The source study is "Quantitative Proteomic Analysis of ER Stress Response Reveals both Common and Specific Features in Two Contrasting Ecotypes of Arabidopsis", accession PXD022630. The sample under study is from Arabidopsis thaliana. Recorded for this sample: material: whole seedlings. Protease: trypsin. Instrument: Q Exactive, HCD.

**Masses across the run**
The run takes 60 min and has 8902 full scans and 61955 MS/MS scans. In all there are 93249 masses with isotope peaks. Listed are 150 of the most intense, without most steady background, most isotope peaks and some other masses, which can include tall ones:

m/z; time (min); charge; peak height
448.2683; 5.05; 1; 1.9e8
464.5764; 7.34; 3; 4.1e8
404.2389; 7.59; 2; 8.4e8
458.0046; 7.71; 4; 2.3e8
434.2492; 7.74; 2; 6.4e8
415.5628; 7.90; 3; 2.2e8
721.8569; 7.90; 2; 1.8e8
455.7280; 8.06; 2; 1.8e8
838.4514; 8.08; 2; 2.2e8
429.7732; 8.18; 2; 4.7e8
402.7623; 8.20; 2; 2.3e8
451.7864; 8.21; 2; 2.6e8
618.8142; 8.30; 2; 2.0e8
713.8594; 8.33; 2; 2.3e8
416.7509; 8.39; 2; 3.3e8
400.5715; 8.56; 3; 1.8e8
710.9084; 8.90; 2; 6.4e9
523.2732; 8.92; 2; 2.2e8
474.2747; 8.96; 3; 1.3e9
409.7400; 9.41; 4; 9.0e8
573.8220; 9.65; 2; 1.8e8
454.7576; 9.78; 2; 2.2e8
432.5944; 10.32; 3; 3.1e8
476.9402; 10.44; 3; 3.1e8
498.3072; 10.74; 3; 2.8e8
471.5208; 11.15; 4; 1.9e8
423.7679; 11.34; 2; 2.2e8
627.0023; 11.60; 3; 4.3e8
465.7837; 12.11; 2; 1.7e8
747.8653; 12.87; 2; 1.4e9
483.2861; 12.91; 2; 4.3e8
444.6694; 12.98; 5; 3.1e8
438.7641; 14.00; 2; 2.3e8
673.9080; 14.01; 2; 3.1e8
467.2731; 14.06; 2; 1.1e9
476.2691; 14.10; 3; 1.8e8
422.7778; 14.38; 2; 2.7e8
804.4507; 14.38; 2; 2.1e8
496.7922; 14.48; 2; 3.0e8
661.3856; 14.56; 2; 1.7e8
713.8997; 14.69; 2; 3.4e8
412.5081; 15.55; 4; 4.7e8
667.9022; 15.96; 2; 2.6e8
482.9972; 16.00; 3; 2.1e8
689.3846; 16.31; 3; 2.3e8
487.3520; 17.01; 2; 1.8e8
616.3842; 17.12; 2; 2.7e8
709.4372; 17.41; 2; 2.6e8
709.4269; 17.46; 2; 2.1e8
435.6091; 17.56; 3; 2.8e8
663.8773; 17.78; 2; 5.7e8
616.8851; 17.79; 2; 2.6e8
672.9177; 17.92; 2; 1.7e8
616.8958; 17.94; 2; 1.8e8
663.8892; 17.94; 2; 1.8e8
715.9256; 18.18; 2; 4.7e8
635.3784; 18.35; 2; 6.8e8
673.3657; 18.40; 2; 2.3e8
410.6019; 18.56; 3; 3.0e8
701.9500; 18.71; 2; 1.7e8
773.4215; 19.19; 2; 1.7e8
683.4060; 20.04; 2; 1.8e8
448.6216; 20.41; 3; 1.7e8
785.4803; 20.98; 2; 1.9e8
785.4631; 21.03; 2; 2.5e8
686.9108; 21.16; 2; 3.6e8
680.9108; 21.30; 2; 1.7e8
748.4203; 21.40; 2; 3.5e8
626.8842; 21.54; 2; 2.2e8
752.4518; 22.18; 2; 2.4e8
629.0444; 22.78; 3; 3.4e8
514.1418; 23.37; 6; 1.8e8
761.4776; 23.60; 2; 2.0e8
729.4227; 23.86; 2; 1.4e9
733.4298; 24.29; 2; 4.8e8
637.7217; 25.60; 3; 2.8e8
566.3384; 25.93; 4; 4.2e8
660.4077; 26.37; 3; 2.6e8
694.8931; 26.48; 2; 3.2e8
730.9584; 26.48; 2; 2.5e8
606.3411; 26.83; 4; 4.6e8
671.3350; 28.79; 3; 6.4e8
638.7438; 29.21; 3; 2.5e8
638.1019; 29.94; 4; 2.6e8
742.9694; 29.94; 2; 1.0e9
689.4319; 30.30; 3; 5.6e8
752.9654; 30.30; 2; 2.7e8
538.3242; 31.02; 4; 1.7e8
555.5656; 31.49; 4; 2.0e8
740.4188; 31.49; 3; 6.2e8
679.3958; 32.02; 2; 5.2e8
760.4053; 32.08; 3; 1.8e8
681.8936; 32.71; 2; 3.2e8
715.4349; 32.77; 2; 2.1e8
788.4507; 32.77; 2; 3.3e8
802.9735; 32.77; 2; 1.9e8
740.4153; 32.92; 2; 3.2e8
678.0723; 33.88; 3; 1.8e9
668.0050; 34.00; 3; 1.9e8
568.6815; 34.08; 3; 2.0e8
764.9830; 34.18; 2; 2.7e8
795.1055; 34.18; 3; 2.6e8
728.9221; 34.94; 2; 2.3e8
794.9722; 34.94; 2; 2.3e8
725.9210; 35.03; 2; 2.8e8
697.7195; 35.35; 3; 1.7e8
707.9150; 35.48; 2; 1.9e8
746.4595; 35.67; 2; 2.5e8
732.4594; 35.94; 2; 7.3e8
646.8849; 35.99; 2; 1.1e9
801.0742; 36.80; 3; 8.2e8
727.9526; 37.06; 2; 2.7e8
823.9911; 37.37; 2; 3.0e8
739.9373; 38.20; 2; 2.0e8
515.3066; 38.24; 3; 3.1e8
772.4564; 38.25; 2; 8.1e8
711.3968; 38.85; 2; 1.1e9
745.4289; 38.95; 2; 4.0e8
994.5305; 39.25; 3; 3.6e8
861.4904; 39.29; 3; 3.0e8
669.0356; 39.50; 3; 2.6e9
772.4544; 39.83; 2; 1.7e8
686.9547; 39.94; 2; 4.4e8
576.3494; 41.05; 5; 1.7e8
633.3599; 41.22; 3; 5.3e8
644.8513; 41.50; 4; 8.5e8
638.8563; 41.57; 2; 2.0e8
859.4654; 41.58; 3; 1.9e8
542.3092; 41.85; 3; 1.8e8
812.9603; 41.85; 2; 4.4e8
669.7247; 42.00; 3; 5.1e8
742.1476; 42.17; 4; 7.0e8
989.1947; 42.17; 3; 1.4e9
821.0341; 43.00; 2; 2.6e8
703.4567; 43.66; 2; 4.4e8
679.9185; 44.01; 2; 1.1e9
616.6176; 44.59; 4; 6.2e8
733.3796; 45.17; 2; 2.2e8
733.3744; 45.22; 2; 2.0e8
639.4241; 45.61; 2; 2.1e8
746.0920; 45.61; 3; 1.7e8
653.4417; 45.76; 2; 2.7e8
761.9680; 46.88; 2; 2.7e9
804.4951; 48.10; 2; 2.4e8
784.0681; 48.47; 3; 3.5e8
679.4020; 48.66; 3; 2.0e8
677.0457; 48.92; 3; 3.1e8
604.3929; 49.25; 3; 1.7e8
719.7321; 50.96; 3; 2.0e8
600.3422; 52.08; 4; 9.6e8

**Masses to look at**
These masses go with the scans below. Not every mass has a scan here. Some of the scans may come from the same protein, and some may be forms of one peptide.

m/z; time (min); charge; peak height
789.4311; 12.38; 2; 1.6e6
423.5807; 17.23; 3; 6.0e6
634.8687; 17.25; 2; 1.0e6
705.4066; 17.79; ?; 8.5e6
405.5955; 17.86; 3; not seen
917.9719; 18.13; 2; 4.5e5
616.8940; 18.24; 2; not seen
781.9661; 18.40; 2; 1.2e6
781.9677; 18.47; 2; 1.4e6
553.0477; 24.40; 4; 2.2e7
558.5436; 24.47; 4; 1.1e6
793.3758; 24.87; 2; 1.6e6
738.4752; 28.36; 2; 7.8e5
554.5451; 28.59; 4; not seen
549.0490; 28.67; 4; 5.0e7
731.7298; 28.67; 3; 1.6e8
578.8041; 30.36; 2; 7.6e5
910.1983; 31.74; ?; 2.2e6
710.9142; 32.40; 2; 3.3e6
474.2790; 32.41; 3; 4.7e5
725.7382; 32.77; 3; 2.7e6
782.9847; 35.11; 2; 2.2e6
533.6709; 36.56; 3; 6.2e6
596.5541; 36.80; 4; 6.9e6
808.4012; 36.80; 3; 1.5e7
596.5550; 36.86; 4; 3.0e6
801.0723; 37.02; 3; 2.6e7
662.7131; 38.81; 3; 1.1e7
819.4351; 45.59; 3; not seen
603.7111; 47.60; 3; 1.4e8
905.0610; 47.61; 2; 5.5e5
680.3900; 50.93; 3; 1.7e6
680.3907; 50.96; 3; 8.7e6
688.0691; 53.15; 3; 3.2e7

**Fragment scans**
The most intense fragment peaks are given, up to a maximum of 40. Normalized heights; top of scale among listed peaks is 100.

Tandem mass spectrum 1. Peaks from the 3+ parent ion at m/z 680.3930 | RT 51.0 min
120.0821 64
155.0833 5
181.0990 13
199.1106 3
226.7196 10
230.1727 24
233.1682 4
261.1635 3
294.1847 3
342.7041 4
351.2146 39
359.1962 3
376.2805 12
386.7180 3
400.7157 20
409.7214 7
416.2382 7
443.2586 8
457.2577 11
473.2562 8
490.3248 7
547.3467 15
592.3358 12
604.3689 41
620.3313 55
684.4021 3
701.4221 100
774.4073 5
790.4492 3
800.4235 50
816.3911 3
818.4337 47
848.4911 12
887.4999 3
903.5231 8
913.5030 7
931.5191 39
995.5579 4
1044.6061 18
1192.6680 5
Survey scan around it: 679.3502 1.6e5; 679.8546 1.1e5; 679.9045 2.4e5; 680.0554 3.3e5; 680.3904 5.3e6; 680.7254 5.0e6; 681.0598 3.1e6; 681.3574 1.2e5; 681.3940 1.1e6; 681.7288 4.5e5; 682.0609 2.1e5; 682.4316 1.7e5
Assigned peaks: 120.0821 (Imm-F) | 155.0833 (int. PG) | 181.0990 (int. PT-H2O) | 199.1106 (int. PT) | 230.1727 (tag ion) | 233.1682 (int. LF-CO) | 261.1635 (int. LF) | 342.7041 (y5-NH3^2) | 351.2146 (y5^2) | 376.2805 (y1) | 416.2382 (b2) | 473.2562 (b3) | 490.3248 (y2) | 547.3467 (y3) | 592.3358 (a4) | 604.3689 (y4) | 620.3313 (b4) | 684.4021 (y5-NH3) | 701.4221 (y5) | 790.4492 (a6) | 800.4235 (b6-H2O) | 818.4337 (b6) | 848.4911 (y6) | 903.5231 (a7) | 913.5030 (b7-H2O) | 931.5191 (b7) | 995.5579 (y7) | 1044.6061 (b8)
Match: [+229.1629]-ADGFPTILFFPGGNK[+229.1629]
Certainty: secure, 99%

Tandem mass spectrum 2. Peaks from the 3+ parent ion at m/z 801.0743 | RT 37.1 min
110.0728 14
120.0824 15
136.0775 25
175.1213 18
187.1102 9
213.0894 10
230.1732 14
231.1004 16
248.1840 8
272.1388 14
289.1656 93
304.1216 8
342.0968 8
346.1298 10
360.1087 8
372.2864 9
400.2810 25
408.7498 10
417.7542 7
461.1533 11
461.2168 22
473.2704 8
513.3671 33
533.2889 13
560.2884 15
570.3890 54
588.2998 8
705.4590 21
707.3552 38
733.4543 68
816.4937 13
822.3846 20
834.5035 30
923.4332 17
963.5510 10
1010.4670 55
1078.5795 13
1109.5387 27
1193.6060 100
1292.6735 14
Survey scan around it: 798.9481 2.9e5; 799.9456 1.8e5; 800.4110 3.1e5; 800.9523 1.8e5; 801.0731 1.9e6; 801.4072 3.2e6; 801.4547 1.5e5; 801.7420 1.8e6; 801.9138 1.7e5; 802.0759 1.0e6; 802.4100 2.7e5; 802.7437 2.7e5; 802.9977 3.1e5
Assigned peaks: 120.0824 (Imm-F) | 136.0775 (Imm-Y) | 175.1213 (y1) | 187.1102 (int. VS) | 213.0894 (int. TE-H2O) | 230.1732 (tag ion) | 231.1004 (int. TE) | 272.1388 (y2-NH3) | 289.1656 (y2) | 304.1216 (int. STD) | 342.0968 (int. EDD-H2O) | 346.1298 (int. TED) | 360.1087 (int. EDD) | 372.2864 (a2) | 400.2810 (b2) | 461.1533 (int. TEDD) | 461.2168 (y4) | 513.3671 (b3) | 560.2884 (y5) | 570.3890 (b4) | 705.4590 (a5) | 707.3552 (y6) | 733.4543 (b5) | 816.4937 (b6-H2O) | 822.3846 (y7) | 834.5035 (b6) | 923.4332 (y8) | 963.5510 (b7) | 1010.4670 (y9) | 1078.5795 (b8) | 1109.5387 (y10) | 1193.6060 (b9) | 1292.6735 (b10)
Match: [+229.1629]-GILGYTEDDVVSTDFVGDNR
Certainty: secure, 99%

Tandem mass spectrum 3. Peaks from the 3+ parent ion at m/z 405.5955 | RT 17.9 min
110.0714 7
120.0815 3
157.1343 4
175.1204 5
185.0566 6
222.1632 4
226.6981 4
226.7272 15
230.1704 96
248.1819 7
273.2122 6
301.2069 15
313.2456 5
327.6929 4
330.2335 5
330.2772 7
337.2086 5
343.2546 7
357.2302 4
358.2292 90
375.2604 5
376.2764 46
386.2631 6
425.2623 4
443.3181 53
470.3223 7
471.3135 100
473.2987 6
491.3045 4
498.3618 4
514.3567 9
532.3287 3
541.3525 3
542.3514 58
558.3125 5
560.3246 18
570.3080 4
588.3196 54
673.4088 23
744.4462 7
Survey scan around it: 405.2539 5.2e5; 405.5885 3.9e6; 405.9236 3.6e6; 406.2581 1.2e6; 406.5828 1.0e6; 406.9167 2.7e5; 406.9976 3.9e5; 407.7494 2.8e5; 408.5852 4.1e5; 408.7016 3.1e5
Assigned peaks: 185.0566 (int. S[-18.0106]D) | 230.1704 (tag ion) | 273.2122 (a1) | 301.2069 (b1) | 330.2335 (a2) | 337.2086 (y4^2) | 358.2292 (b2) | 376.2764 (y1) | 443.3181 (a3) | 471.3135 (b3) | 473.2987 (y2-H2O) | 491.3045 (y2) | 514.3567 (a4) | 542.3514 (b4) | 560.3246 (y3) | 673.4088 (y4) | 744.4462 (y5)
Match: [+229.1629]-AGIALS[-18.0106]DK[+229.1629]
Certainty: favoured, 65%
Lower-ranked matches: [+229.1629]-AGIALSD[-18.0106]K[+229.1629] (outside chance, 20%)
Localization is not certain.

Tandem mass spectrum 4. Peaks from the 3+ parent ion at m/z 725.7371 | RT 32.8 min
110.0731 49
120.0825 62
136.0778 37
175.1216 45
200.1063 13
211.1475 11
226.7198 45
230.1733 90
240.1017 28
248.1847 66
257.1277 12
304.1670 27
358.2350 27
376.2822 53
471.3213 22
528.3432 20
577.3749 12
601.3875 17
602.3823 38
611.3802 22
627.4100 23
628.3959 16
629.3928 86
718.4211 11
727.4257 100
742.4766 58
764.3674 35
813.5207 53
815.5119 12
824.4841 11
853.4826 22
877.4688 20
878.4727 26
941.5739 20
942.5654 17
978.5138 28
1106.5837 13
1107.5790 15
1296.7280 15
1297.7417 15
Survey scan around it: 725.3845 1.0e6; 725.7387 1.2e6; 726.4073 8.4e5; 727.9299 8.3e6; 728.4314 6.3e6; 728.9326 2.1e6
Assigned peaks: 175.1216 (y1) | 230.1733 (tag ion) | 304.1670 (y2) | 358.2350 (b1) | 471.3213 (b2) | 528.3432 (b3) | 611.3802 (b4-H2O) | 629.3928 (b4) | 742.4766 (b5) | 764.3674 (y6) | 813.5207 (b6) | 877.4688 (y7) | 941.5739 (b7) | 942.5654 (b7 M+1) | 978.5138 (y8) | 1106.5837 (y9) | 1107.5790 (y9 M+1)
Match: [+229.1629]-QIGTLAQQQTLSMIEER
Certainty: secure, 99%

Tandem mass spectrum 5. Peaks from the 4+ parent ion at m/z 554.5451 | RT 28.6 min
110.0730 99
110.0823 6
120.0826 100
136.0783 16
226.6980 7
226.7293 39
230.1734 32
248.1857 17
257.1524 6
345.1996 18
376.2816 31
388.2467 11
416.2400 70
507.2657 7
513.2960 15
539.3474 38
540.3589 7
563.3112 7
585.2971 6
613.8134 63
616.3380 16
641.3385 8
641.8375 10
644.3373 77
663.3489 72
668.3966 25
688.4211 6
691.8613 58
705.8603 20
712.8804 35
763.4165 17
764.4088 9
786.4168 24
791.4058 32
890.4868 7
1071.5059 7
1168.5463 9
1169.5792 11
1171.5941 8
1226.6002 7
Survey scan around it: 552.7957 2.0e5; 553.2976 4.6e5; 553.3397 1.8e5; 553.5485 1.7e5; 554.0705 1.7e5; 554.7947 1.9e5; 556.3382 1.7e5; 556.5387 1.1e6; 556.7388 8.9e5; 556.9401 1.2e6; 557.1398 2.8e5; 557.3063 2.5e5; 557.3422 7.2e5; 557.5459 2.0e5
Assigned peaks: 110.0730 (Imm-H) | 120.0826 (Imm-F) | 136.0783 (Imm-Y) | 230.1734 (tag ion) | 345.1996 (b1) | 376.2816 (y1) | 388.2467 (a2) | 416.2400 (b2) | 513.2960 (b3) | 539.3474 (y2) | 540.3589 (y2 M+1) | 585.2971 (y7^2) | 613.8134 (y8^2) | 616.3380 (a4) | 644.3373 (b4) | 663.3489 (y9^2) | 668.3966 (y3) | 712.8804 (y10^2) | 763.4165 (a5) | 764.4088 (a5 M+1) | 786.4168 (y11^2) | 791.4058 (b5) | 890.4868 (b6) | 1169.5792 (y7) | 1226.6002 (y8)
Match: [+229.1629]-DAPMFVVGVNEHEYK[+229.1629] + a sodium ion in place of a proton (+21.982 Da) (site open)
Certainty: probable, 90%

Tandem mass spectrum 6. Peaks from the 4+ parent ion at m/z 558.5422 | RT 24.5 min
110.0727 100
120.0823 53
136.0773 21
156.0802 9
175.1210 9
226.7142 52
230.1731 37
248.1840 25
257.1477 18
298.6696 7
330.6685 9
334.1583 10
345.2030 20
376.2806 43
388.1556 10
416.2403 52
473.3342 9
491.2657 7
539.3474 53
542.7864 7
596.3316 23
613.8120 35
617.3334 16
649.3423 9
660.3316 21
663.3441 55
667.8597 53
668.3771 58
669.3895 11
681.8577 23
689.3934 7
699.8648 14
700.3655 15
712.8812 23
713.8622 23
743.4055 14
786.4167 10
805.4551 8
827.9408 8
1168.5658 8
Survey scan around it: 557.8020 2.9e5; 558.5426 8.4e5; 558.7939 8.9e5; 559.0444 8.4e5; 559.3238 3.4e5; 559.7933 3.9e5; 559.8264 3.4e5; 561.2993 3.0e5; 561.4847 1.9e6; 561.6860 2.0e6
Against scan 5, the neutral mass is about 15.99 Da heavier. Shared peaks include that scan's b1, b2, y1, y2, y8^2, y9^2, y10^2 and y11^2. Moved by the same mass: that scan's b4 to 660.3316.
Assigned peaks: 110.0727 (Imm-H) | 120.0823 (Imm-F) | 136.0773 (Imm-Y) | 230.1731 (tag ion) | 345.2030 (b1) | 376.2806 (y1) | 416.2403 (b2) | 539.3474 (y2) | 596.3316 (b4-CH4SO) | 613.8120 (y8^2) | 660.3316 (b4) | 663.3441 (y9^2) | 712.8812 (y10^2) | 743.4055 (b5-CH4SO) | 786.4167 (y11^2) | 805.4551 (y4)
Match: [+229.1629]-DAPM[+15.9949]FVVGVNEHEYK[+229.1629] with a sodium ion in place of a proton (+21.982 Da); the site is not settled
Certainty: probable, 90%

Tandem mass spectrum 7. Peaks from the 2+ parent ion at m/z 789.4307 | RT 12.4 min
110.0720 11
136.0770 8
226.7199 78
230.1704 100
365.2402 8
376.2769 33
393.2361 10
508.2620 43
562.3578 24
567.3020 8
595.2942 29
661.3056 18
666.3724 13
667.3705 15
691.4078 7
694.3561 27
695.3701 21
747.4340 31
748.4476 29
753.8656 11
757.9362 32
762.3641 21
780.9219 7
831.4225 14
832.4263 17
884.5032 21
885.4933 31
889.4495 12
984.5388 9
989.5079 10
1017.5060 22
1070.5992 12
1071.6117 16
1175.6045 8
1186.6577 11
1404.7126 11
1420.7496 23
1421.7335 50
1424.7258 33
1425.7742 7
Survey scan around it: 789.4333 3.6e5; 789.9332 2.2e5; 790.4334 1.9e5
Assigned peaks: 110.0720 (Imm-H) | 136.0770 (Imm-Y) | 230.1704 (tag ion) | 365.2402 (a1) | 376.2769 (y1) | 393.2361 (b1) | 508.2620 (b2) | 562.3578 (y2) | 567.3020 (a3) | 595.2942 (b3) | 666.3724 (a4) | 694.3561 (b4) | 695.3701 (b4 M+1) | 747.4340 (y4) | 748.4476 (y4 M+1) | 780.9219 (p-NH3^2) | 831.4225 (b5) | 884.5032 (y5) | 1070.5992 (y7)
Match: [+229.1629]-YDSVHGQWK[+229.1629]
Certainty: probable, 90%

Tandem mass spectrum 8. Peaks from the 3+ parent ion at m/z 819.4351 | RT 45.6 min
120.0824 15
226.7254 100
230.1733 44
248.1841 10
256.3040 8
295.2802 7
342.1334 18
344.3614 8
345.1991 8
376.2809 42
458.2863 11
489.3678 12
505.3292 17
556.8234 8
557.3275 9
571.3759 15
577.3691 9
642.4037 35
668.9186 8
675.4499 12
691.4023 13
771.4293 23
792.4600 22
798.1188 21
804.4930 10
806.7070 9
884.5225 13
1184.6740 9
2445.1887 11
Assigned peaks: 120.0824 (Imm-F) | 230.1733 (tag ion) | 345.1991 (b1) | 376.2809 (y1) | 458.2863 (b2) | 489.3678 (y2) | 571.3759 (b3) | 642.4037 (b4) | 675.4499 (y3) | 804.4930 (y4)
Match: [+229.1629]-DILAPFM[+15.9949]NQTEM[+15.9949]EWLK[+229.1629]
Certainty: secure, 98%

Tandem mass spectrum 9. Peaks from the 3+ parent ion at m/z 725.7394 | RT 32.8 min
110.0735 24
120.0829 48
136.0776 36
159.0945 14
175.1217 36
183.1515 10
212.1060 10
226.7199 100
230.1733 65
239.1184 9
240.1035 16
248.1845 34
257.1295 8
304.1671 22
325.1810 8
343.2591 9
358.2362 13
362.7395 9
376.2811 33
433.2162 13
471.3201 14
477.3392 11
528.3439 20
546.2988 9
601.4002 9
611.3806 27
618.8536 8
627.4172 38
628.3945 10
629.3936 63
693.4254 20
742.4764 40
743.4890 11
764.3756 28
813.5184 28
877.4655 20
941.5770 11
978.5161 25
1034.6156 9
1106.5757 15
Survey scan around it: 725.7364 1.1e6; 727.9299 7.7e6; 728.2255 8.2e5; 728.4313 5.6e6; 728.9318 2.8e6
The same precursor as scan 4 and at about the same time. Shared peaks include scan 4's b6, b7, y1, y2, y6, y7, y8 and y9.
Assigned peaks: 175.1217 (y1) | 230.1733 (tag ion) | 257.1295 (int. QQ) | 304.1671 (y2) | 358.2362 (b1) | 433.2162 (y3) | 471.3201 (b2) | 528.3439 (b3) | 546.2988 (y4) | 601.4002 (a4) | 611.3806 (b4-H2O) | 629.3936 (b4) | 742.4764 (b5) | 743.4890 (b5 M+1) | 764.3756 (y6) | 813.5184 (b6) | 877.4655 (y7) | 941.5770 (b7) | 978.5161 (y8) | 1106.5757 (y9)
Match: [+229.1629]-QIGTLAQQQTLSMIEER
Certainty: secure, 99%

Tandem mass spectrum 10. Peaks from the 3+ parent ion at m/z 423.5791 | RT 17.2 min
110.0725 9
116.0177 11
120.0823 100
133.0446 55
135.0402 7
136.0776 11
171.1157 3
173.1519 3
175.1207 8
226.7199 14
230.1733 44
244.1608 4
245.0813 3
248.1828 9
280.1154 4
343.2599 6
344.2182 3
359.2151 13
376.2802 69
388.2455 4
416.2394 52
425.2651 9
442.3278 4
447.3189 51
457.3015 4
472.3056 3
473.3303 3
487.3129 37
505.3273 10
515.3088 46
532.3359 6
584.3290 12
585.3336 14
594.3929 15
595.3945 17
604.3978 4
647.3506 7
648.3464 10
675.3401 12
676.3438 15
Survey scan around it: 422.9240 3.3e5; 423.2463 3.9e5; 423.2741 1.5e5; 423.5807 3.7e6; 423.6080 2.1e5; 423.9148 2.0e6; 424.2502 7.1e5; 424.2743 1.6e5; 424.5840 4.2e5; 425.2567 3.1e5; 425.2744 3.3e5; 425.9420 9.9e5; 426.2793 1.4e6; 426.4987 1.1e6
Assigned peaks: 120.0823 (Imm-F) | 133.0446 (Imm-C(cam)) | 230.1733 (tag ion) | 359.2151 (b1) | 376.2802 (y1) | 388.2455 (a2) | 416.2394 (b2) | 447.3189 (y2) | 487.3129 (a3) | 515.3088 (b3) | 594.3929 (y3) | 647.3506 (a4) | 675.3401 (b4)
Match: [+229.1629]-EGVC[+57.0215]FAK[+229.1629]
Certainty: secure, 99%

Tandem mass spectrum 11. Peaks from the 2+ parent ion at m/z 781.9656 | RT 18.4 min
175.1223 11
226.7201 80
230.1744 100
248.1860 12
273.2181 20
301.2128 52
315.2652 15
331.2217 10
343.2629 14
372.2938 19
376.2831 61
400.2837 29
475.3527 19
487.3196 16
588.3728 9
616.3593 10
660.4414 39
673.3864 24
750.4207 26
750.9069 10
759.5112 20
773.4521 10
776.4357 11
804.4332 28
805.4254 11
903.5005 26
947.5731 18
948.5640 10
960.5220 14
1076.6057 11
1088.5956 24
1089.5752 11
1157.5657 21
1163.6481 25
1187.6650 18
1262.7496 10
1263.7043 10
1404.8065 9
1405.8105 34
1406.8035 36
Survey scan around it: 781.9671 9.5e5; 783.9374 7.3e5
Assigned peaks: 230.1744 (tag ion) | 273.2181 (a1) | 301.2128 (b1) | 372.2938 (a2) | 376.2831 (y1) | 400.2837 (b2) | 475.3527 (y2) | 487.3196 (b3) | 588.3728 (a4) | 616.3593 (b4) | 660.4414 (y4) | 673.3864 (b5) | 759.5112 (y5) | 773.4521 (p-NH3^2) | 776.4357 (a6) | 804.4332 (b6) | 805.4254 (b6 M+1) | 903.5005 (b7) | 947.5731 (y7) | 948.5640 (y7 M+1) | 960.5220 (b8) | 1076.6057 (y8) | 1088.5956 (b9) | 1163.6481 (y9) | 1187.6650 (b10) | 1262.7496 (y10)
Match: [+229.1629]-AVSEGMVGQVK[+229.1629]
Certainty: secure, 99%

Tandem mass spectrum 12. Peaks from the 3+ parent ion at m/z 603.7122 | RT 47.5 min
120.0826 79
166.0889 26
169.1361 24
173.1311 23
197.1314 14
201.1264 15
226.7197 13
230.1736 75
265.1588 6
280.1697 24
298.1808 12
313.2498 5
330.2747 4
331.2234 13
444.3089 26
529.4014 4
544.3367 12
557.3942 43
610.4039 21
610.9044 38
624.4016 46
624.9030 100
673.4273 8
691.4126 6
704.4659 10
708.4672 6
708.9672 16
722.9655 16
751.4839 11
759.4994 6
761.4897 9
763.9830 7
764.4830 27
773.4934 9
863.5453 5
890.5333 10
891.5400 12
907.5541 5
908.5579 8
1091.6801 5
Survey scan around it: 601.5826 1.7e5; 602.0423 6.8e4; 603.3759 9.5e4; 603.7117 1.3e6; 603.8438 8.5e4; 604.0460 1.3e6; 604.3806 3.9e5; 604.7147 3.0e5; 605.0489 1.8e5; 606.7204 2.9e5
Assigned peaks: 120.0826 (Imm-F) | 166.0889 (y1) | 230.1736 (tag ion) | 265.1588 (y2) | 280.1697 (int. PVT-H2O) | 298.1808 (int. PVT) | 331.2234 (b1) | 444.3089 (b2) | 529.4014 (a3) | 544.3367 (int. GEK[+229.1629]) | 557.3942 (b3) | 624.4016 (b7^2) | 691.4126 (int. FGEK[+229.1629]) | 704.4659 (b4) | 761.4897 (b5) | 763.9830 (b10-H2O^2) | 890.5333 (b6)
Match: [+229.1629]-TLLFGEK[+229.1629]PVTVF
Certainty: secure, 99%

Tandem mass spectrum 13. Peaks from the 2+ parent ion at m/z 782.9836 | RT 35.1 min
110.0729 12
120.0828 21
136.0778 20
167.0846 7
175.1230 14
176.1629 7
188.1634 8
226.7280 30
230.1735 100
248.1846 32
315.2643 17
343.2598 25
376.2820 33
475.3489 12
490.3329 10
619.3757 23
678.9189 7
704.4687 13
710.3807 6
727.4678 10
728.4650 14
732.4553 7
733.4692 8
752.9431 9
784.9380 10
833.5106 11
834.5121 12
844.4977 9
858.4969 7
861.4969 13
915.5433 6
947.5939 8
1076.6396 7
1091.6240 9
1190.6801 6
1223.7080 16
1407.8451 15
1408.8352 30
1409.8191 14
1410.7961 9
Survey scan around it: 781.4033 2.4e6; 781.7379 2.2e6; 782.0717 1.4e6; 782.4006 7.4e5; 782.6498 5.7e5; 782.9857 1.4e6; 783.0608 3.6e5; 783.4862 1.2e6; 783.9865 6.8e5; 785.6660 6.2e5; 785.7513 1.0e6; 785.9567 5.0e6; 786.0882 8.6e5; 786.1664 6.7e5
Assigned peaks: 120.0828 (Imm-F) | 230.1735 (tag ion) | 315.2643 (a1) | 343.2598 (b1) | 376.2820 (y1) | 475.3489 (y2) | 490.3329 (b2) | 619.3757 (b3) | 704.4687 (y4) | 732.4553 (b4) | 833.5106 (y5) | 834.5121 (y5 M+1) | 861.4969 (b5)
Match: [+229.1629]-LFEIETQVK[+229.1629]
Certainty: secure, 99%

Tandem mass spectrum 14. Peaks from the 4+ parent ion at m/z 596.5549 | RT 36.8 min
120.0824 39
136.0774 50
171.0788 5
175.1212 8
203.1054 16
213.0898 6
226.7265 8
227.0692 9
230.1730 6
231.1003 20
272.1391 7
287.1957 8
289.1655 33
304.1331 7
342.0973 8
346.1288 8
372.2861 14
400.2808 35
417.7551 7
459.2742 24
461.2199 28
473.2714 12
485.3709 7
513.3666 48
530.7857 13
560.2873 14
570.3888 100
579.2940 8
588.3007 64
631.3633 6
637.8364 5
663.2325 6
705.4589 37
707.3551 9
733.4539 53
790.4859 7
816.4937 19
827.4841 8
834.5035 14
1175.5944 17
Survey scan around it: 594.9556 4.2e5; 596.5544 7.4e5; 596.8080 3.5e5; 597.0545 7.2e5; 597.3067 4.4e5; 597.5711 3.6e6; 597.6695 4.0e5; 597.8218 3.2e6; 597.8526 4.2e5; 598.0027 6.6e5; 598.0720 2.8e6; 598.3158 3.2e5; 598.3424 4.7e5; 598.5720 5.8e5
Relative to scan 2, this peptide measures about 18.01 Da lighter. The peaks in common include scan 2's b4, b5, b6, y1, y2, y4, y5 and y6. Moved by the same mass: scan 2's b9 to 1175.5944.
Assigned peaks: 120.0824 (Imm-F) | 136.0774 (Imm-Y) | 175.1212 (y1) | 213.0898 (int. TE[-18.0106]) | 227.0692 (int. E[-18.0106]D) | 230.1730 (tag ion) | 272.1391 (y2-NH3) | 287.1957 (b1) | 289.1655 (y2) | 342.0973 (int. E[-18.0106]DD) | 372.2861 (a2) | 400.2808 (b2) | 461.2199 (y4) | 485.3709 (a3) | 513.3666 (b3) | 560.2873 (y5) | 570.3888 (b4) | 705.4589 (a5) | 707.3551 (y6) | 733.4539 (b5) | 816.4937 (b6-H2O) | 834.5035 (b6) | 1175.5944 (b9)
Match: [+229.1629]-GILGYTE[-18.0106]DDVVSTDFVGDNR
Certainty: uncertain, 55%
Lower-ranked matches: [+229.1629]-GILGYTED[-18.0106]DVVSTDFVGDNR (outside chance, 20%); [+229.1629]-GILGYTEDD[-18.0106]VVSTDFVGDNR (outside chance, 5%); another sequence or form (outside chance, 20%)
Localization is not certain.

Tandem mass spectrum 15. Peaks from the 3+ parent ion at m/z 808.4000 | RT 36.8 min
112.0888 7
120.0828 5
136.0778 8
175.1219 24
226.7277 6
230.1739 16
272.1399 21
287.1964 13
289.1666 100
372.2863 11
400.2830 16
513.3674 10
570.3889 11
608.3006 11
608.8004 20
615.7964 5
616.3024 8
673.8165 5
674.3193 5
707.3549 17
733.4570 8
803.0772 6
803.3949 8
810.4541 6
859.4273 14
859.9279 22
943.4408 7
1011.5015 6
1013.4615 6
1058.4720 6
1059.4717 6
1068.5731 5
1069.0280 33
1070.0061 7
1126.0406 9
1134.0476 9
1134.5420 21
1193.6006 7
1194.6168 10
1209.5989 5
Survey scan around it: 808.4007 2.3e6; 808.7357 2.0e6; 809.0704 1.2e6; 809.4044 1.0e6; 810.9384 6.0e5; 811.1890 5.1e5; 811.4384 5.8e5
Assigned peaks: nothing assigned
Match: no reliable match

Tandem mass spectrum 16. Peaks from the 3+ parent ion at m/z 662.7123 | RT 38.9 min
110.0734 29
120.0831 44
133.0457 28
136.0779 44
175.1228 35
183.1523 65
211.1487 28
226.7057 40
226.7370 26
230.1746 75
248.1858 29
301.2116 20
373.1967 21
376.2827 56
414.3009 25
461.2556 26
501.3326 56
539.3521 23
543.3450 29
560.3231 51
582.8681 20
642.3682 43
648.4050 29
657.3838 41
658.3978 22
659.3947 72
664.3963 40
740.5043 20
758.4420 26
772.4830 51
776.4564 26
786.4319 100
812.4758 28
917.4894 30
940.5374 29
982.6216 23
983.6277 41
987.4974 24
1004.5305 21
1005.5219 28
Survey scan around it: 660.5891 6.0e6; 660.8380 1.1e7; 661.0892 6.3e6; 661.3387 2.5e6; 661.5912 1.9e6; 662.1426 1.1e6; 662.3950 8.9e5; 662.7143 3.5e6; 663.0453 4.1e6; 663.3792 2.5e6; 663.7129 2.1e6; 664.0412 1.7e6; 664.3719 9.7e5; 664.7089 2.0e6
Assigned peaks: 175.1228 (y1) | 183.1523 (int. PI-CO) | 211.1487 (int. PI) | 230.1746 (tag ion) | 301.2116 (b1) | 373.1967 (y3-NH3) | 414.3009 (b2) | 461.2556 (y4) | 543.3450 (b3) | 560.3231 (y5) | 642.3682 (y6-NH3) | 657.3838 (b4) | 658.3978 (b4 M+1) | 659.3947 (y6) | 758.4420 (a5) | 772.4830 (y7) | 786.4319 (b5) | 917.4894 (b6) | 982.6216 (y9) | 987.4974 (b7-NH3) | 1004.5305 (b7)
Match: [+229.1629]-ALENEMSPILVVATNR
Certainty: secure, 99%

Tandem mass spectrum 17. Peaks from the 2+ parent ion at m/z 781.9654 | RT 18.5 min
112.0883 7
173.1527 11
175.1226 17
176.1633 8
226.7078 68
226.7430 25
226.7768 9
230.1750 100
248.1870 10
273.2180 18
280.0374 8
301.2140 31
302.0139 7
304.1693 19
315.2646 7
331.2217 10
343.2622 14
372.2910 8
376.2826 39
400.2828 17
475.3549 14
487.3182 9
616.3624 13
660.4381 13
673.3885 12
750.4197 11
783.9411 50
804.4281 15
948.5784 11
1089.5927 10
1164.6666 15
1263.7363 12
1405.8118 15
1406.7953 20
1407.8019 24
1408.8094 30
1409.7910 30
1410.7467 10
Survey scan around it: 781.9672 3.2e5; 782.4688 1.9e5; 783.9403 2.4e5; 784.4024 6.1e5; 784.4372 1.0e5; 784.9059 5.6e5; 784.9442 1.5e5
The same precursor as scan 11 and at about the same time. Shared peaks include scan 11's b2, b3, b4, b5, b6, y1, y2 and y4.
Assigned peaks: 230.1750 (tag ion) | 273.2180 (a1) | 301.2140 (b1) | 372.2910 (a2) | 376.2826 (y1) | 400.2828 (b2) | 475.3549 (y2) | 487.3182 (b3) | 616.3624 (b4) | 660.4381 (y4) | 673.3885 (b5) | 804.4281 (b6)
Match: [+229.1629]-AVSEGMVGQVK[+229.1629]
Certainty: secure, 99%

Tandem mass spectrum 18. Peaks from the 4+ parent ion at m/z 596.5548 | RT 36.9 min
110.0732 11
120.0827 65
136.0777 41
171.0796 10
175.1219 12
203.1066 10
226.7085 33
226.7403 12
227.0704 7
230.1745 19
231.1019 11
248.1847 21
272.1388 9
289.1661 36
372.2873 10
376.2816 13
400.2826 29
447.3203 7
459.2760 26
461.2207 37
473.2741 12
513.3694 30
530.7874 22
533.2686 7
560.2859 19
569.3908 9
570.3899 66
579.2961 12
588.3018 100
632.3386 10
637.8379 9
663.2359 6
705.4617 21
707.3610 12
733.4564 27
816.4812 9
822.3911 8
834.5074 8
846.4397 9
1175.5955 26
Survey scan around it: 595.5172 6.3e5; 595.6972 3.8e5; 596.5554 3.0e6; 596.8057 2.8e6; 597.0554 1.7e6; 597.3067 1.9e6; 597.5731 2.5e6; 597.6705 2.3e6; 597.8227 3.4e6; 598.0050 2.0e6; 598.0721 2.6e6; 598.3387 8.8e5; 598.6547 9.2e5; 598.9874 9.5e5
Compared with scan 2, the neutral mass is about 18.01 Da lighter. Recurring here: scan 2's b5, b6, y1, y2, y4, y5, y6 and y7. Moved by the same mass: that scan's b9 to 1175.5955.
Assigned peaks: 120.0827 (Imm-F) | 136.0777 (Imm-Y) | 175.1219 (y1) | 227.0704 (int. E[-18.0106]D) | 230.1745 (tag ion) | 272.1388 (y2-NH3) | 289.1661 (y2) | 372.2873 (a2) | 400.2826 (b2) | 461.2207 (y4) | 513.3694 (b3) | 560.2859 (y5) | 570.3899 (b4) | 705.4617 (a5) | 707.3610 (y6) | 733.4564 (b5) | 822.3911 (y7) | 834.5074 (b6) | 1175.5955 (b9)
Match: [+229.1629]-GILGYTE[-18.0106]DDVVSTDFVGDNR
Certainty: uncertain, 50%
Lower-ranked matches: [+229.1629]-GILGYT[-18.0106]EDDVVSTDFVGDNR (outside chance, 20%); [+229.1629]-GILGYTED[-18.0106]DVVSTDFVGDNR (outside chance, 15%); another sequence or form (outside chance, 15%)
Localization is not certain.

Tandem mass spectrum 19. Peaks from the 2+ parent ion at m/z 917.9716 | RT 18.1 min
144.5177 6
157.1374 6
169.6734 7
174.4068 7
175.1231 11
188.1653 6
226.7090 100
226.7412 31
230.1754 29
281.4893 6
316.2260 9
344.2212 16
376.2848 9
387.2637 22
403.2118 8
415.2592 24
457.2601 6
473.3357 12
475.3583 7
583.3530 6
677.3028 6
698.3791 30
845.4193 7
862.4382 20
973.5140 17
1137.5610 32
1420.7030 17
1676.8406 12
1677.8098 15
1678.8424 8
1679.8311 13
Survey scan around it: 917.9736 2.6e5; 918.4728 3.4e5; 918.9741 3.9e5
Assigned peaks: 175.1231 (y1) | 230.1754 (tag ion) | 316.2260 (a2) | 344.2212 (b2) | 387.2637 (a3) | 403.2118 (y5) | 415.2592 (b3) | 583.3530 (b5) | 698.3791 (b6) | 845.4193 (y9-NH3) | 862.4382 (y9) | 973.5140 (b8) | 1137.5610 (y11) | 1420.7030 (y14)
Match: [+229.1629]-GGAPADFQPSFQGGGGR
Certainty: secure, 99%

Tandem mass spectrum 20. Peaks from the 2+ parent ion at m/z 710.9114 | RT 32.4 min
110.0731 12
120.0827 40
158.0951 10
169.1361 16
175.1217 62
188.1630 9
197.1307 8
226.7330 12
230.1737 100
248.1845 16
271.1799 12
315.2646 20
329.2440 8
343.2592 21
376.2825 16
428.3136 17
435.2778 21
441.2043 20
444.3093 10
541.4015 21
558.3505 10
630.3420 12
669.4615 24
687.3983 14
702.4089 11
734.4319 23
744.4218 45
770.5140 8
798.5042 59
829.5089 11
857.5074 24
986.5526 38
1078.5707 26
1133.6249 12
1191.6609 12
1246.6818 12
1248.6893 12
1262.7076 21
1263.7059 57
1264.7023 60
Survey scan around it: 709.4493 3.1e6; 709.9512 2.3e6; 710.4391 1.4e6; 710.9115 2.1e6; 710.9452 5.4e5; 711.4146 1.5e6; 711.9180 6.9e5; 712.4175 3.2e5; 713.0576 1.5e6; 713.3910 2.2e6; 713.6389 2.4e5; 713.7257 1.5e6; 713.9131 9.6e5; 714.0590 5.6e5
Assigned peaks: 120.0827 (Imm-F) | 158.0951 (y1-NH3) | 175.1217 (y1) | 230.1737 (tag ion) | 271.1799 (y2-NH3) | 315.2646 (a1) | 343.2592 (b1) | 435.2778 (y3) | 444.3093 (b2) | 558.3505 (b3) | 687.3983 (b4) | 702.4089 (p-NH3^2) | 734.4319 (y6) | 744.4218 (b5) | 829.5089 (a6) | 857.5074 (b6) | 986.5526 (b7) | 1078.5707 (y9) | 1133.6249 (b8)
Match: [+229.1629]-LTNEGIEFLR
Certainty: secure, 99%

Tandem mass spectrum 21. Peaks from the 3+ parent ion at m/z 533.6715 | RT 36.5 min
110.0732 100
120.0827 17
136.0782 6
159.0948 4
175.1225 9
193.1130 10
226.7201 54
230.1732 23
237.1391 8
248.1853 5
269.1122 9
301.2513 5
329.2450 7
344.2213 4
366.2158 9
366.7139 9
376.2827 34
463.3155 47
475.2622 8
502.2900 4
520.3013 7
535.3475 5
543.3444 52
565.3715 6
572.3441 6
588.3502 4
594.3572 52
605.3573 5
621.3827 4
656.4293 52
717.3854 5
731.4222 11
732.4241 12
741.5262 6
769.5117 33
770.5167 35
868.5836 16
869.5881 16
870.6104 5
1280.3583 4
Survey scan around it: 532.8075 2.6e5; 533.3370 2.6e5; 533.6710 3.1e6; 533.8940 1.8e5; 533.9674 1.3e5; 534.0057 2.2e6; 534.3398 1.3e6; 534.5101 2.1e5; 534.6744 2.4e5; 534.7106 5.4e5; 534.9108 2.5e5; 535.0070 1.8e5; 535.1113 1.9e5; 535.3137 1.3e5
Assigned peaks: 110.0732 (Imm-H) | 230.1732 (tag ion) | 237.1391 (int. VH) | 269.1122 (int. HM) | 301.2513 (a1) | 329.2450 (b1) | 366.2158 (y4^2) | 376.2827 (y1) | 463.3155 (y2) | 543.3444 (b3) | 594.3572 (y3) | 656.4293 (b4) | 731.4222 (y4) | 741.5262 (a5) | 769.5117 (b5) | 868.5836 (b6) | 869.5881 (b6 M+1)
Match: [+229.1629]-VVDLIVHMSK[+229.1629]
Certainty: secure, 99%

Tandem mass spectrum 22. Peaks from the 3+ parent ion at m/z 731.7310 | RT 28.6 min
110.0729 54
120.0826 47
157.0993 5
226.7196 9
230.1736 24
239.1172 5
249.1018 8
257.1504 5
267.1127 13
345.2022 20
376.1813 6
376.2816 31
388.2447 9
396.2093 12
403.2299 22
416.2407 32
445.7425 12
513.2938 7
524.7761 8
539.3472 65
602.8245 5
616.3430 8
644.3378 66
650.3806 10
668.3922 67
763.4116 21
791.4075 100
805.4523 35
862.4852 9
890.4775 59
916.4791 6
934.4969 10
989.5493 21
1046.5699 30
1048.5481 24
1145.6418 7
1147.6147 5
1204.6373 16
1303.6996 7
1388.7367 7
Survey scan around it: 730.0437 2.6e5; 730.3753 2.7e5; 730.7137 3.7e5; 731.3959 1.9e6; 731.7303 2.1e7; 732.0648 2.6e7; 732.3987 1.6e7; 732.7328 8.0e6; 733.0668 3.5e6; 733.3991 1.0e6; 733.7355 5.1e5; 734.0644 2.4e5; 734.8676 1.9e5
Compared with scan 5, this peptide measures about 21.98 Da lighter. Shared peaks include that scan's b2, b3, b4, b5, b6, y1, y2 and y3. Shifted by that mass, divided by the ion's charge: scan 5's y7 to 1147.6147, y8 to 1204.6373, y8^2 to 602.8245.
Assigned peaks: 110.0729 (Imm-H) | 120.0826 (Imm-F) | 157.0993 (int. VG) | 230.1736 (tag ion) | 239.1172 (int. EH-CO) | 249.1018 (int. EH-H2O) | 267.1127 (int. EH) | 345.2022 (b1) | 376.1813 (int. PMF) | 376.2816 (y1) | 388.2447 (a2) | 403.2299 (y4^2) | 416.2407 (b2) | 513.2938 (b3) | 524.7761 (y6^2) | 539.3472 (y2) | 602.8245 (y8^2) | 616.3430 (a4) | 644.3378 (b4) | 650.3806 (y3-H2O) | 668.3922 (y3) | 763.4116 (a5) | 791.4075 (b5) | 805.4523 (y4) | 862.4852 (a6) | 890.4775 (b6) | 916.4791 (y5-H2O) | 934.4969 (y5) | 989.5493 (b7) | 1046.5699 (b8) | 1048.5481 (y6) | 1145.6418 (b9) | 1147.6147 (y7) | 1204.6373 (y8) | 1303.6996 (y9) | 1388.7367 (b11)
Match: [+229.1629]-DAPMFVVGVNEHEYK[+229.1629]
Certainty: secure, 99%

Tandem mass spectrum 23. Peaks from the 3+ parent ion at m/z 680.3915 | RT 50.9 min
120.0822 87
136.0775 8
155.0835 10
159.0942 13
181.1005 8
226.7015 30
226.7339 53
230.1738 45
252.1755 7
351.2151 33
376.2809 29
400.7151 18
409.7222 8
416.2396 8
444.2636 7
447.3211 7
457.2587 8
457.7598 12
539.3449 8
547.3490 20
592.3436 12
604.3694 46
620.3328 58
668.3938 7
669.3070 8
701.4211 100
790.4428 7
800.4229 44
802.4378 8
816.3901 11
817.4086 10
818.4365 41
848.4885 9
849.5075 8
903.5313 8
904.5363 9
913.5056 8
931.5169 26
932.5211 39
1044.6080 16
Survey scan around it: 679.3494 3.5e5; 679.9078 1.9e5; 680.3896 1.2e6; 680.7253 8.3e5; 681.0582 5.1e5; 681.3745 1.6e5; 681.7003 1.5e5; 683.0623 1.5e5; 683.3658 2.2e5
The same precursor as scan 1 and at about the same time. Recurring here: scan 1's b7, b8, y1, y3, y4, y5, y5^2 and y6.
Assigned peaks: 120.0822 (Imm-F) | 155.0835 (int. PG) | 230.1738 (tag ion) | 351.2151 (y5^2) | 376.2809 (y1) | 416.2396 (b2) | 547.3490 (y3) | 592.3436 (a4) | 604.3694 (y4) | 620.3328 (b4) | 701.4211 (y5) | 790.4428 (a6) | 800.4229 (b6-H2O) | 818.4365 (b6) | 848.4885 (y6) | 903.5313 (a7) | 904.5363 (a7 M+1) | 913.5056 (b7-H2O) | 931.5169 (b7) | 1044.6080 (b8)
Match: [+229.1629]-ADGFPTILFFPGGNK[+229.1629]
Certainty: secure, 99%

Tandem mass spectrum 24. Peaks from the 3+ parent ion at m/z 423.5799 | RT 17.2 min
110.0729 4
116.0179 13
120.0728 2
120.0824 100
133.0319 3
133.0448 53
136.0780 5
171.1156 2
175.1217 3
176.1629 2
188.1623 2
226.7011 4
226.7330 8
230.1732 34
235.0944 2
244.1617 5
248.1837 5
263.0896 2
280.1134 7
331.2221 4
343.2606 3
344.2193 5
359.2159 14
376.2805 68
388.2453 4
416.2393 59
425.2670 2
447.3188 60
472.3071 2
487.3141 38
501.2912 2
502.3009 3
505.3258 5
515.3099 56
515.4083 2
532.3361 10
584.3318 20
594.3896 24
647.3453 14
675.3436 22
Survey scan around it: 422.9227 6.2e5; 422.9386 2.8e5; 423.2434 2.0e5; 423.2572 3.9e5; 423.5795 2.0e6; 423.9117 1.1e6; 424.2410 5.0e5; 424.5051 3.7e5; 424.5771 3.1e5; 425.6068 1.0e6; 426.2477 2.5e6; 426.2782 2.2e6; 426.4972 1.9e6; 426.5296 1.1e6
The same precursor as scan 10 and at about the same time. Recurring here: scan 10's b1, b2, b3, b4, y1, y2 and y3.
Assigned peaks: 120.0824 (Imm-F) | 133.0448 (Imm-C(cam)) | 230.1732 (tag ion) | 331.2221 (a1) | 359.2159 (b1) | 376.2805 (y1) | 388.2453 (a2) | 416.2393 (b2) | 447.3188 (y2) | 487.3141 (a3) | 515.3099 (b3) | 594.3896 (y3) | 647.3453 (a4) | 675.3436 (b4)
Match: [+229.1629]-EGVC[+57.0215]FAK[+229.1629]
Certainty: secure, 99%

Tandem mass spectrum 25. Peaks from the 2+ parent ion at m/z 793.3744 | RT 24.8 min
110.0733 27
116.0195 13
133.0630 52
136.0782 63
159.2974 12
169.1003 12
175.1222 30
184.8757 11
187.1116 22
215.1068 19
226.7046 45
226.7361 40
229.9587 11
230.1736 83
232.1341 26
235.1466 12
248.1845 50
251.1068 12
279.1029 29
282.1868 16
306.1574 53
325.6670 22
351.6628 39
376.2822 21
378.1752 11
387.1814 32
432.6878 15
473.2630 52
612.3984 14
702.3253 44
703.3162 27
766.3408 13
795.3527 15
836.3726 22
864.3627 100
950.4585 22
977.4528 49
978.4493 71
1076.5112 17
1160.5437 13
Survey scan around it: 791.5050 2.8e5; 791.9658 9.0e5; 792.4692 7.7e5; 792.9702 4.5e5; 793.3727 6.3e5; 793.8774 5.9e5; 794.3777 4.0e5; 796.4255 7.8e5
Assigned peaks: 133.0630 (y1) | 136.0782 (Imm-Y) | 215.1068 (y2-NH3) | 230.1736 (tag ion) | 232.1341 (y2) | 378.1752 (int. VYD) | 473.2630 (b3) | 836.3726 (a6) | 864.3627 (b6) | 977.4528 (b7) | 1076.5112 (b8)
Match: [+229.1629]-GADC[+57.0215]C[+57.0215]ALVYDVN
Certainty: secure, 99%

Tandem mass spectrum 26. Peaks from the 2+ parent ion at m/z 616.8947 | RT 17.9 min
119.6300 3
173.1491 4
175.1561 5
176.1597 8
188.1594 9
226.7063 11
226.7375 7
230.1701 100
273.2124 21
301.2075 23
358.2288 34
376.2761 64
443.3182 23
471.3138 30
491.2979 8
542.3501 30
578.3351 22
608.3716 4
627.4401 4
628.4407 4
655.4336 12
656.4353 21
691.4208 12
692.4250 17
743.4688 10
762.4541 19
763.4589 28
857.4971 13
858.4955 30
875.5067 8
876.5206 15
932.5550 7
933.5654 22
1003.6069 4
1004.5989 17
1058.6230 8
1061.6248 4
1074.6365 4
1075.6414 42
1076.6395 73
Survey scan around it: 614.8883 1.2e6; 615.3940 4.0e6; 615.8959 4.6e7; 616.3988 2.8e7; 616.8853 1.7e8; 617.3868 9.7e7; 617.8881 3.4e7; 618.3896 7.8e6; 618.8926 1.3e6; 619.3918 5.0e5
Assigned peaks: 230.1701 (tag ion) | 273.2124 (a1) | 301.2075 (b1) | 358.2288 (b2) | 376.2761 (y1) | 443.3182 (a3) | 471.3138 (b3) | 491.2979 (y2) | 542.3501 (b4) | 578.3351 (y3) | 608.3716 (p-NH3^2) | 627.4401 (a5) | 655.4336 (b5) | 691.4208 (y4) | 762.4541 (y5) | 857.4971 (b7) | 932.5550 (y7)
Match: [+229.1629]-AGIALSDK[+229.1629]
Certainty: secure, 99%

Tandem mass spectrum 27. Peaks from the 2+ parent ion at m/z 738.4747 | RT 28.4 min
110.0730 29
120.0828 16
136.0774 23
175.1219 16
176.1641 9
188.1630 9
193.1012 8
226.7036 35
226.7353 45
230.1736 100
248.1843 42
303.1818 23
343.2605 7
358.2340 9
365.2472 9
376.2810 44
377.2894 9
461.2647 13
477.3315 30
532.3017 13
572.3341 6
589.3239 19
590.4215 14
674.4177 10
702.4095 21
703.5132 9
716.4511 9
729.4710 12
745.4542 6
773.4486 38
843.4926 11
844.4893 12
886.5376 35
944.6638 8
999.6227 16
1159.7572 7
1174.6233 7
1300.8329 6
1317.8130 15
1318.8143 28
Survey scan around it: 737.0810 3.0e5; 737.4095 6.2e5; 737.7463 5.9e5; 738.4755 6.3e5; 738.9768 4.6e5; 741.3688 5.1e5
Assigned peaks: 230.1736 (tag ion) | 376.2810 (y1) | 377.2894 (y1 M+1) | 461.2647 (b3) | 477.3315 (y2) | 532.3017 (b4) | 589.3239 (b5) | 590.4215 (y3) | 674.4177 (a6) | 702.4095 (b6) | 703.5132 (y4) | 729.4710 (p-H2O^2) | 745.4542 (a7) | 773.4486 (b7) | 886.5376 (b8) | 944.6638 (y7) | 999.6227 (b9) | 1159.7572 (y10)
Match: [+229.1629]-SGSAGLALITK[+229.1629]
Certainty: secure, 99%

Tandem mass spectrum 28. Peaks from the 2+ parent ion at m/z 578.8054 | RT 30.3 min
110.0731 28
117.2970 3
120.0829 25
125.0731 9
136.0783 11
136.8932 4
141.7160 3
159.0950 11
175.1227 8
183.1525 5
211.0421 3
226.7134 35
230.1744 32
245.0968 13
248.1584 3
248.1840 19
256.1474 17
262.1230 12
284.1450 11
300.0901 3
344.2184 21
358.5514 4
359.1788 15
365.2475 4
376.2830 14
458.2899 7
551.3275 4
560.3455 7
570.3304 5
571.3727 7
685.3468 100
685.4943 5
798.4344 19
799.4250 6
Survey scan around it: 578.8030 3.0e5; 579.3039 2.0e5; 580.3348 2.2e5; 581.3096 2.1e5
Assigned peaks: 159.0950 (Imm-W) | 230.1744 (tag ion) | 262.1230 (y2) | 344.2184 (b1) | 359.1788 (y3) | 685.3468 (b4) | 798.4344 (b5) | 799.4250 (b5 M+1)
Match: [+229.1629]-NPEDIPWG
Certainty: secure, 99%

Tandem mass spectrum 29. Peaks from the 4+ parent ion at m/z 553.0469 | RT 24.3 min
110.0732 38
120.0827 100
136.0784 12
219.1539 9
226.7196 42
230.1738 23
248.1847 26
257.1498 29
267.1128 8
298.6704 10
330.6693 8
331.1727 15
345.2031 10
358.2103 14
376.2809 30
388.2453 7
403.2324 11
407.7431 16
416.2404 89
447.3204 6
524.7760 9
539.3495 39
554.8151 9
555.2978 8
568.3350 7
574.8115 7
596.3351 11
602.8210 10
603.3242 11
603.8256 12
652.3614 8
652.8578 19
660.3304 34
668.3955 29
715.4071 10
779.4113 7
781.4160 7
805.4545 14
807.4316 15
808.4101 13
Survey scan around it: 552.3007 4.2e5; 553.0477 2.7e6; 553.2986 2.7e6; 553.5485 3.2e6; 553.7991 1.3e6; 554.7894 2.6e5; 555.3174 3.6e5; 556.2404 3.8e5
Relative to scan 22, the neutral mass is about 15.99 Da heavier. The peaks in common include scan 22's b2, y1, y2, y3, y4, y4^2, y6^2 and y8^2. Shifted by that mass: that scan's b4 to 660.3304.
Assigned peaks: 110.0732 (Imm-H) | 120.0827 (Imm-F) | 136.0784 (Imm-Y) | 230.1738 (tag ion) | 267.1128 (int. EH) | 345.2031 (b1) | 376.2809 (y1) | 388.2453 (a2) | 403.2324 (y4^2) | 416.2404 (b2) | 524.7760 (y6^2) | 539.3495 (y2) | 596.3351 (b4-CH4SO) | 602.8210 (y8^2) | 603.3242 (y8^2 M+1) | 603.8256 (y8^2 M+2) | 652.3614 (y9^2) | 660.3304 (b4) | 668.3955 (y3) | 805.4545 (y4)
Match: [+229.1629]-DAPM[+15.9949]FVVGVNEHEYK[+229.1629]
Certainty: secure, 99%

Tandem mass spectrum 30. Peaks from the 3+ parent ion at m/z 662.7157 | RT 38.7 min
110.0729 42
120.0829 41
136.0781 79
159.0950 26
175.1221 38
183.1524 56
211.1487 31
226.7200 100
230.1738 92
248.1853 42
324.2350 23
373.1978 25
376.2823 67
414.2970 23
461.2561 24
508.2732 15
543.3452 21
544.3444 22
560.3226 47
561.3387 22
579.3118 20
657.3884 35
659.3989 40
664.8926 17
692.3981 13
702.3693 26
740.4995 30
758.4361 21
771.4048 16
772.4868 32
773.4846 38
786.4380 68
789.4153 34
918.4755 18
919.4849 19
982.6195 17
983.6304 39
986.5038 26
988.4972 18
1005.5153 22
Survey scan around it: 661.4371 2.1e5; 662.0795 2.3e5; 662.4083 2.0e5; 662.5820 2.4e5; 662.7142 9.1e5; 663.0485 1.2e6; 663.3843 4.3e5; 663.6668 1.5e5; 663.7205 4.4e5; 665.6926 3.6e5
The same precursor as scan 16 and at about the same time. Shared peaks include that scan's b4, b5, y1, y4, y5, y6, y7 and y9.
Assigned peaks: 175.1221 (y1) | 230.1738 (tag ion) | 324.2350 (int. PIL) | 373.1978 (y3-NH3) | 414.2970 (b2) | 461.2561 (y4) | 543.3452 (b3) | 560.3226 (y5) | 657.3884 (b4) | 659.3989 (y6) | 758.4361 (a5) | 772.4868 (y7) | 786.4380 (b5) | 982.6195 (y9) | 986.5038 (b7-H2O)
Match: [+229.1629]-ALENEMSPILVVATNR
Certainty: secure, 99%

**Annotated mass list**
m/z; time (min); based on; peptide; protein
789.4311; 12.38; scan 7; [+229.1629]-YDSVHGQWK[+229.1629]; GAPC2 (or a close relative)
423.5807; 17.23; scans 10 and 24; [+229.1629]-EGVC[+57.0215]FAK[+229.1629]; RPS10A (or a close relative)
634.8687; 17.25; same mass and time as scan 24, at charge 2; [+229.1629]-EGVC[+57.0215]FAK[+229.1629]; RPS10A (or a close relative)
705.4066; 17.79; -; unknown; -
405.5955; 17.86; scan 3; [+229.1629]-AGIALS[-18.0106]DK[+229.1629] (site uncertain); GAPC2 (or a close relative)
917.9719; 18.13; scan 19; [+229.1629]-GGAPADFQPSFQGGGGR; RPS10A
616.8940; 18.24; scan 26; [+229.1629]-AGIALSDK[+229.1629]; GAPC2 (or a close relative)
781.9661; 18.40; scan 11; [+229.1629]-AVSEGMVGQVK[+229.1629]; RuvB-like helicase (A0A7G2FL66)
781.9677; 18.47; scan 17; [+229.1629]-AVSEGMVGQVK[+229.1629]; RuvB-like helicase (A0A7G2FL66)
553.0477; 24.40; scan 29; [+229.1629]-DAPM[+15.9949]FVVGVNEHEYK[+229.1629]; GAPC2 (or a close relative)
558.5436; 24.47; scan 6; [+229.1629]-DAPM[+15.9949]FVVGVNEHEYK[+229.1629] with a sodium ion in place of a proton (+21.982 Da) (unlocalised); GAPC2 (or a close relative)
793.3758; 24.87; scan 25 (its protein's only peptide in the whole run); [+229.1629]-GADC[+57.0215]C[+57.0215]ALVYDVN; RABG3A (rests on one peptide)
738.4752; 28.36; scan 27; [+229.1629]-SGSAGLALITK[+229.1629]; APP1
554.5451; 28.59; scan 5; [+229.1629]-DAPMFVVGVNEHEYK[+229.1629] + a sodium ion in place of a proton (+21.982 Da) (site open); GAPC2 (or a close relative)
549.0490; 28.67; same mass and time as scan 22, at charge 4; [+229.1629]-DAPMFVVGVNEHEYK[+229.1629]; GAPC2 (or a close relative)
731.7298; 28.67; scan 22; [+229.1629]-DAPMFVVGVNEHEYK[+229.1629]; GAPC2 (or a close relative)
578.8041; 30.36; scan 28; [+229.1629]-NPEDIPWG; GAPC2
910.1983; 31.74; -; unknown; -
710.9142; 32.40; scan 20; [+229.1629]-LTNEGIEFLR; RPS10A (or a close relative)
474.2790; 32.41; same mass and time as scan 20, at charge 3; [+229.1629]-LTNEGIEFLR; RPS10A (or a close relative)
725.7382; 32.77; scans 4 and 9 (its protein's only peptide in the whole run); [+229.1629]-QIGTLAQQQTLSMIEER; T27G7.21 (Q9SJE0) (rests on one peptide)
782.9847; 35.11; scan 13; [+229.1629]-LFEIETQVK[+229.1629]; PDIL1-3
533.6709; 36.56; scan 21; [+229.1629]-VVDLIVHMSK[+229.1629]; GAPC2 (or a close relative)
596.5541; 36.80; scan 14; [+229.1629]-GILGYTE[-18.0106]DDVVSTDFVGDNR (site uncertain); GAPC2 (or a close relative)
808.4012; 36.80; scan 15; unknown; -
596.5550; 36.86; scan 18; [+229.1629]-GILGYTE[-18.0106]DDVVSTDFVGDNR (site uncertain); GAPC2 (or a close relative)
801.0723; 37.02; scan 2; [+229.1629]-GILGYTEDDVVSTDFVGDNR; GAPC2 (or a close relative)
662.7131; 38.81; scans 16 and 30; [+229.1629]-ALENEMSPILVVATNR; RuvB-like helicase (A0A7G2FL66)
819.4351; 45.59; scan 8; [+229.1629]-DILAPFM[+15.9949]NQTEM[+15.9949]EWLK[+229.1629]; APP1
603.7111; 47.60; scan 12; [+229.1629]-TLLFGEK[+229.1629]PVTVF; GAPC2 (or a close relative)
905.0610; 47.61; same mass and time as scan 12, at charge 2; [+229.1629]-TLLFGEK[+229.1629]PVTVF; GAPC2 (or a close relative)
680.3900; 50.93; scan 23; [+229.1629]-ADGFPTILFFPGGNK[+229.1629]; PDIL1-3
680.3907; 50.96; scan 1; [+229.1629]-ADGFPTILFFPGGNK[+229.1629]; PDIL1-3
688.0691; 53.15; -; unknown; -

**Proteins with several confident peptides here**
- Scans 1, 13 and 23: 2 peptides of Protein disulfide isomerase-like 1-3 (PDIL1-3, Q8VX13). These scans cover residues 265-273 and 507-521 of its 579 residues.
- Scans 2, 3, 5, 6, 7, 12, 14, 18, 21, 22, 26, 28 and 29: 7 peptides of Glyceraldehyde-3-phosphate dehydrogenase GAPC2, cytosolic (GAPC2, Q9FX54). These scans cover residues 51-59, 70-81, 85-92, 131-145, 276-295, 303-310 and 328-337 of its 338 residues. 6 of the peptides could also come from a close relative.
- Scans 8 and 27: 2 peptides of Aminopeptidase P1 (APP1, F4JQH3). These scans cover residues 49-59 and 620-635 of its 645 residues.
- Scans 10, 19, 20 and 24: 3 peptides of Small ribosomal subunit protein eS10z (RPS10A, Q9SW09). These scans cover residues 18-24, 68-77 and 140-156 of its 177 residues. 2 of the peptides could also come from a close relative.
- Scans 11, 16, 17 and 30: 2 peptides of RuvB-like helicase (AT9943_LOCUS23344, A0A7G2FL66). These scans cover residues 37-47 and 289-304 of its 570 residues.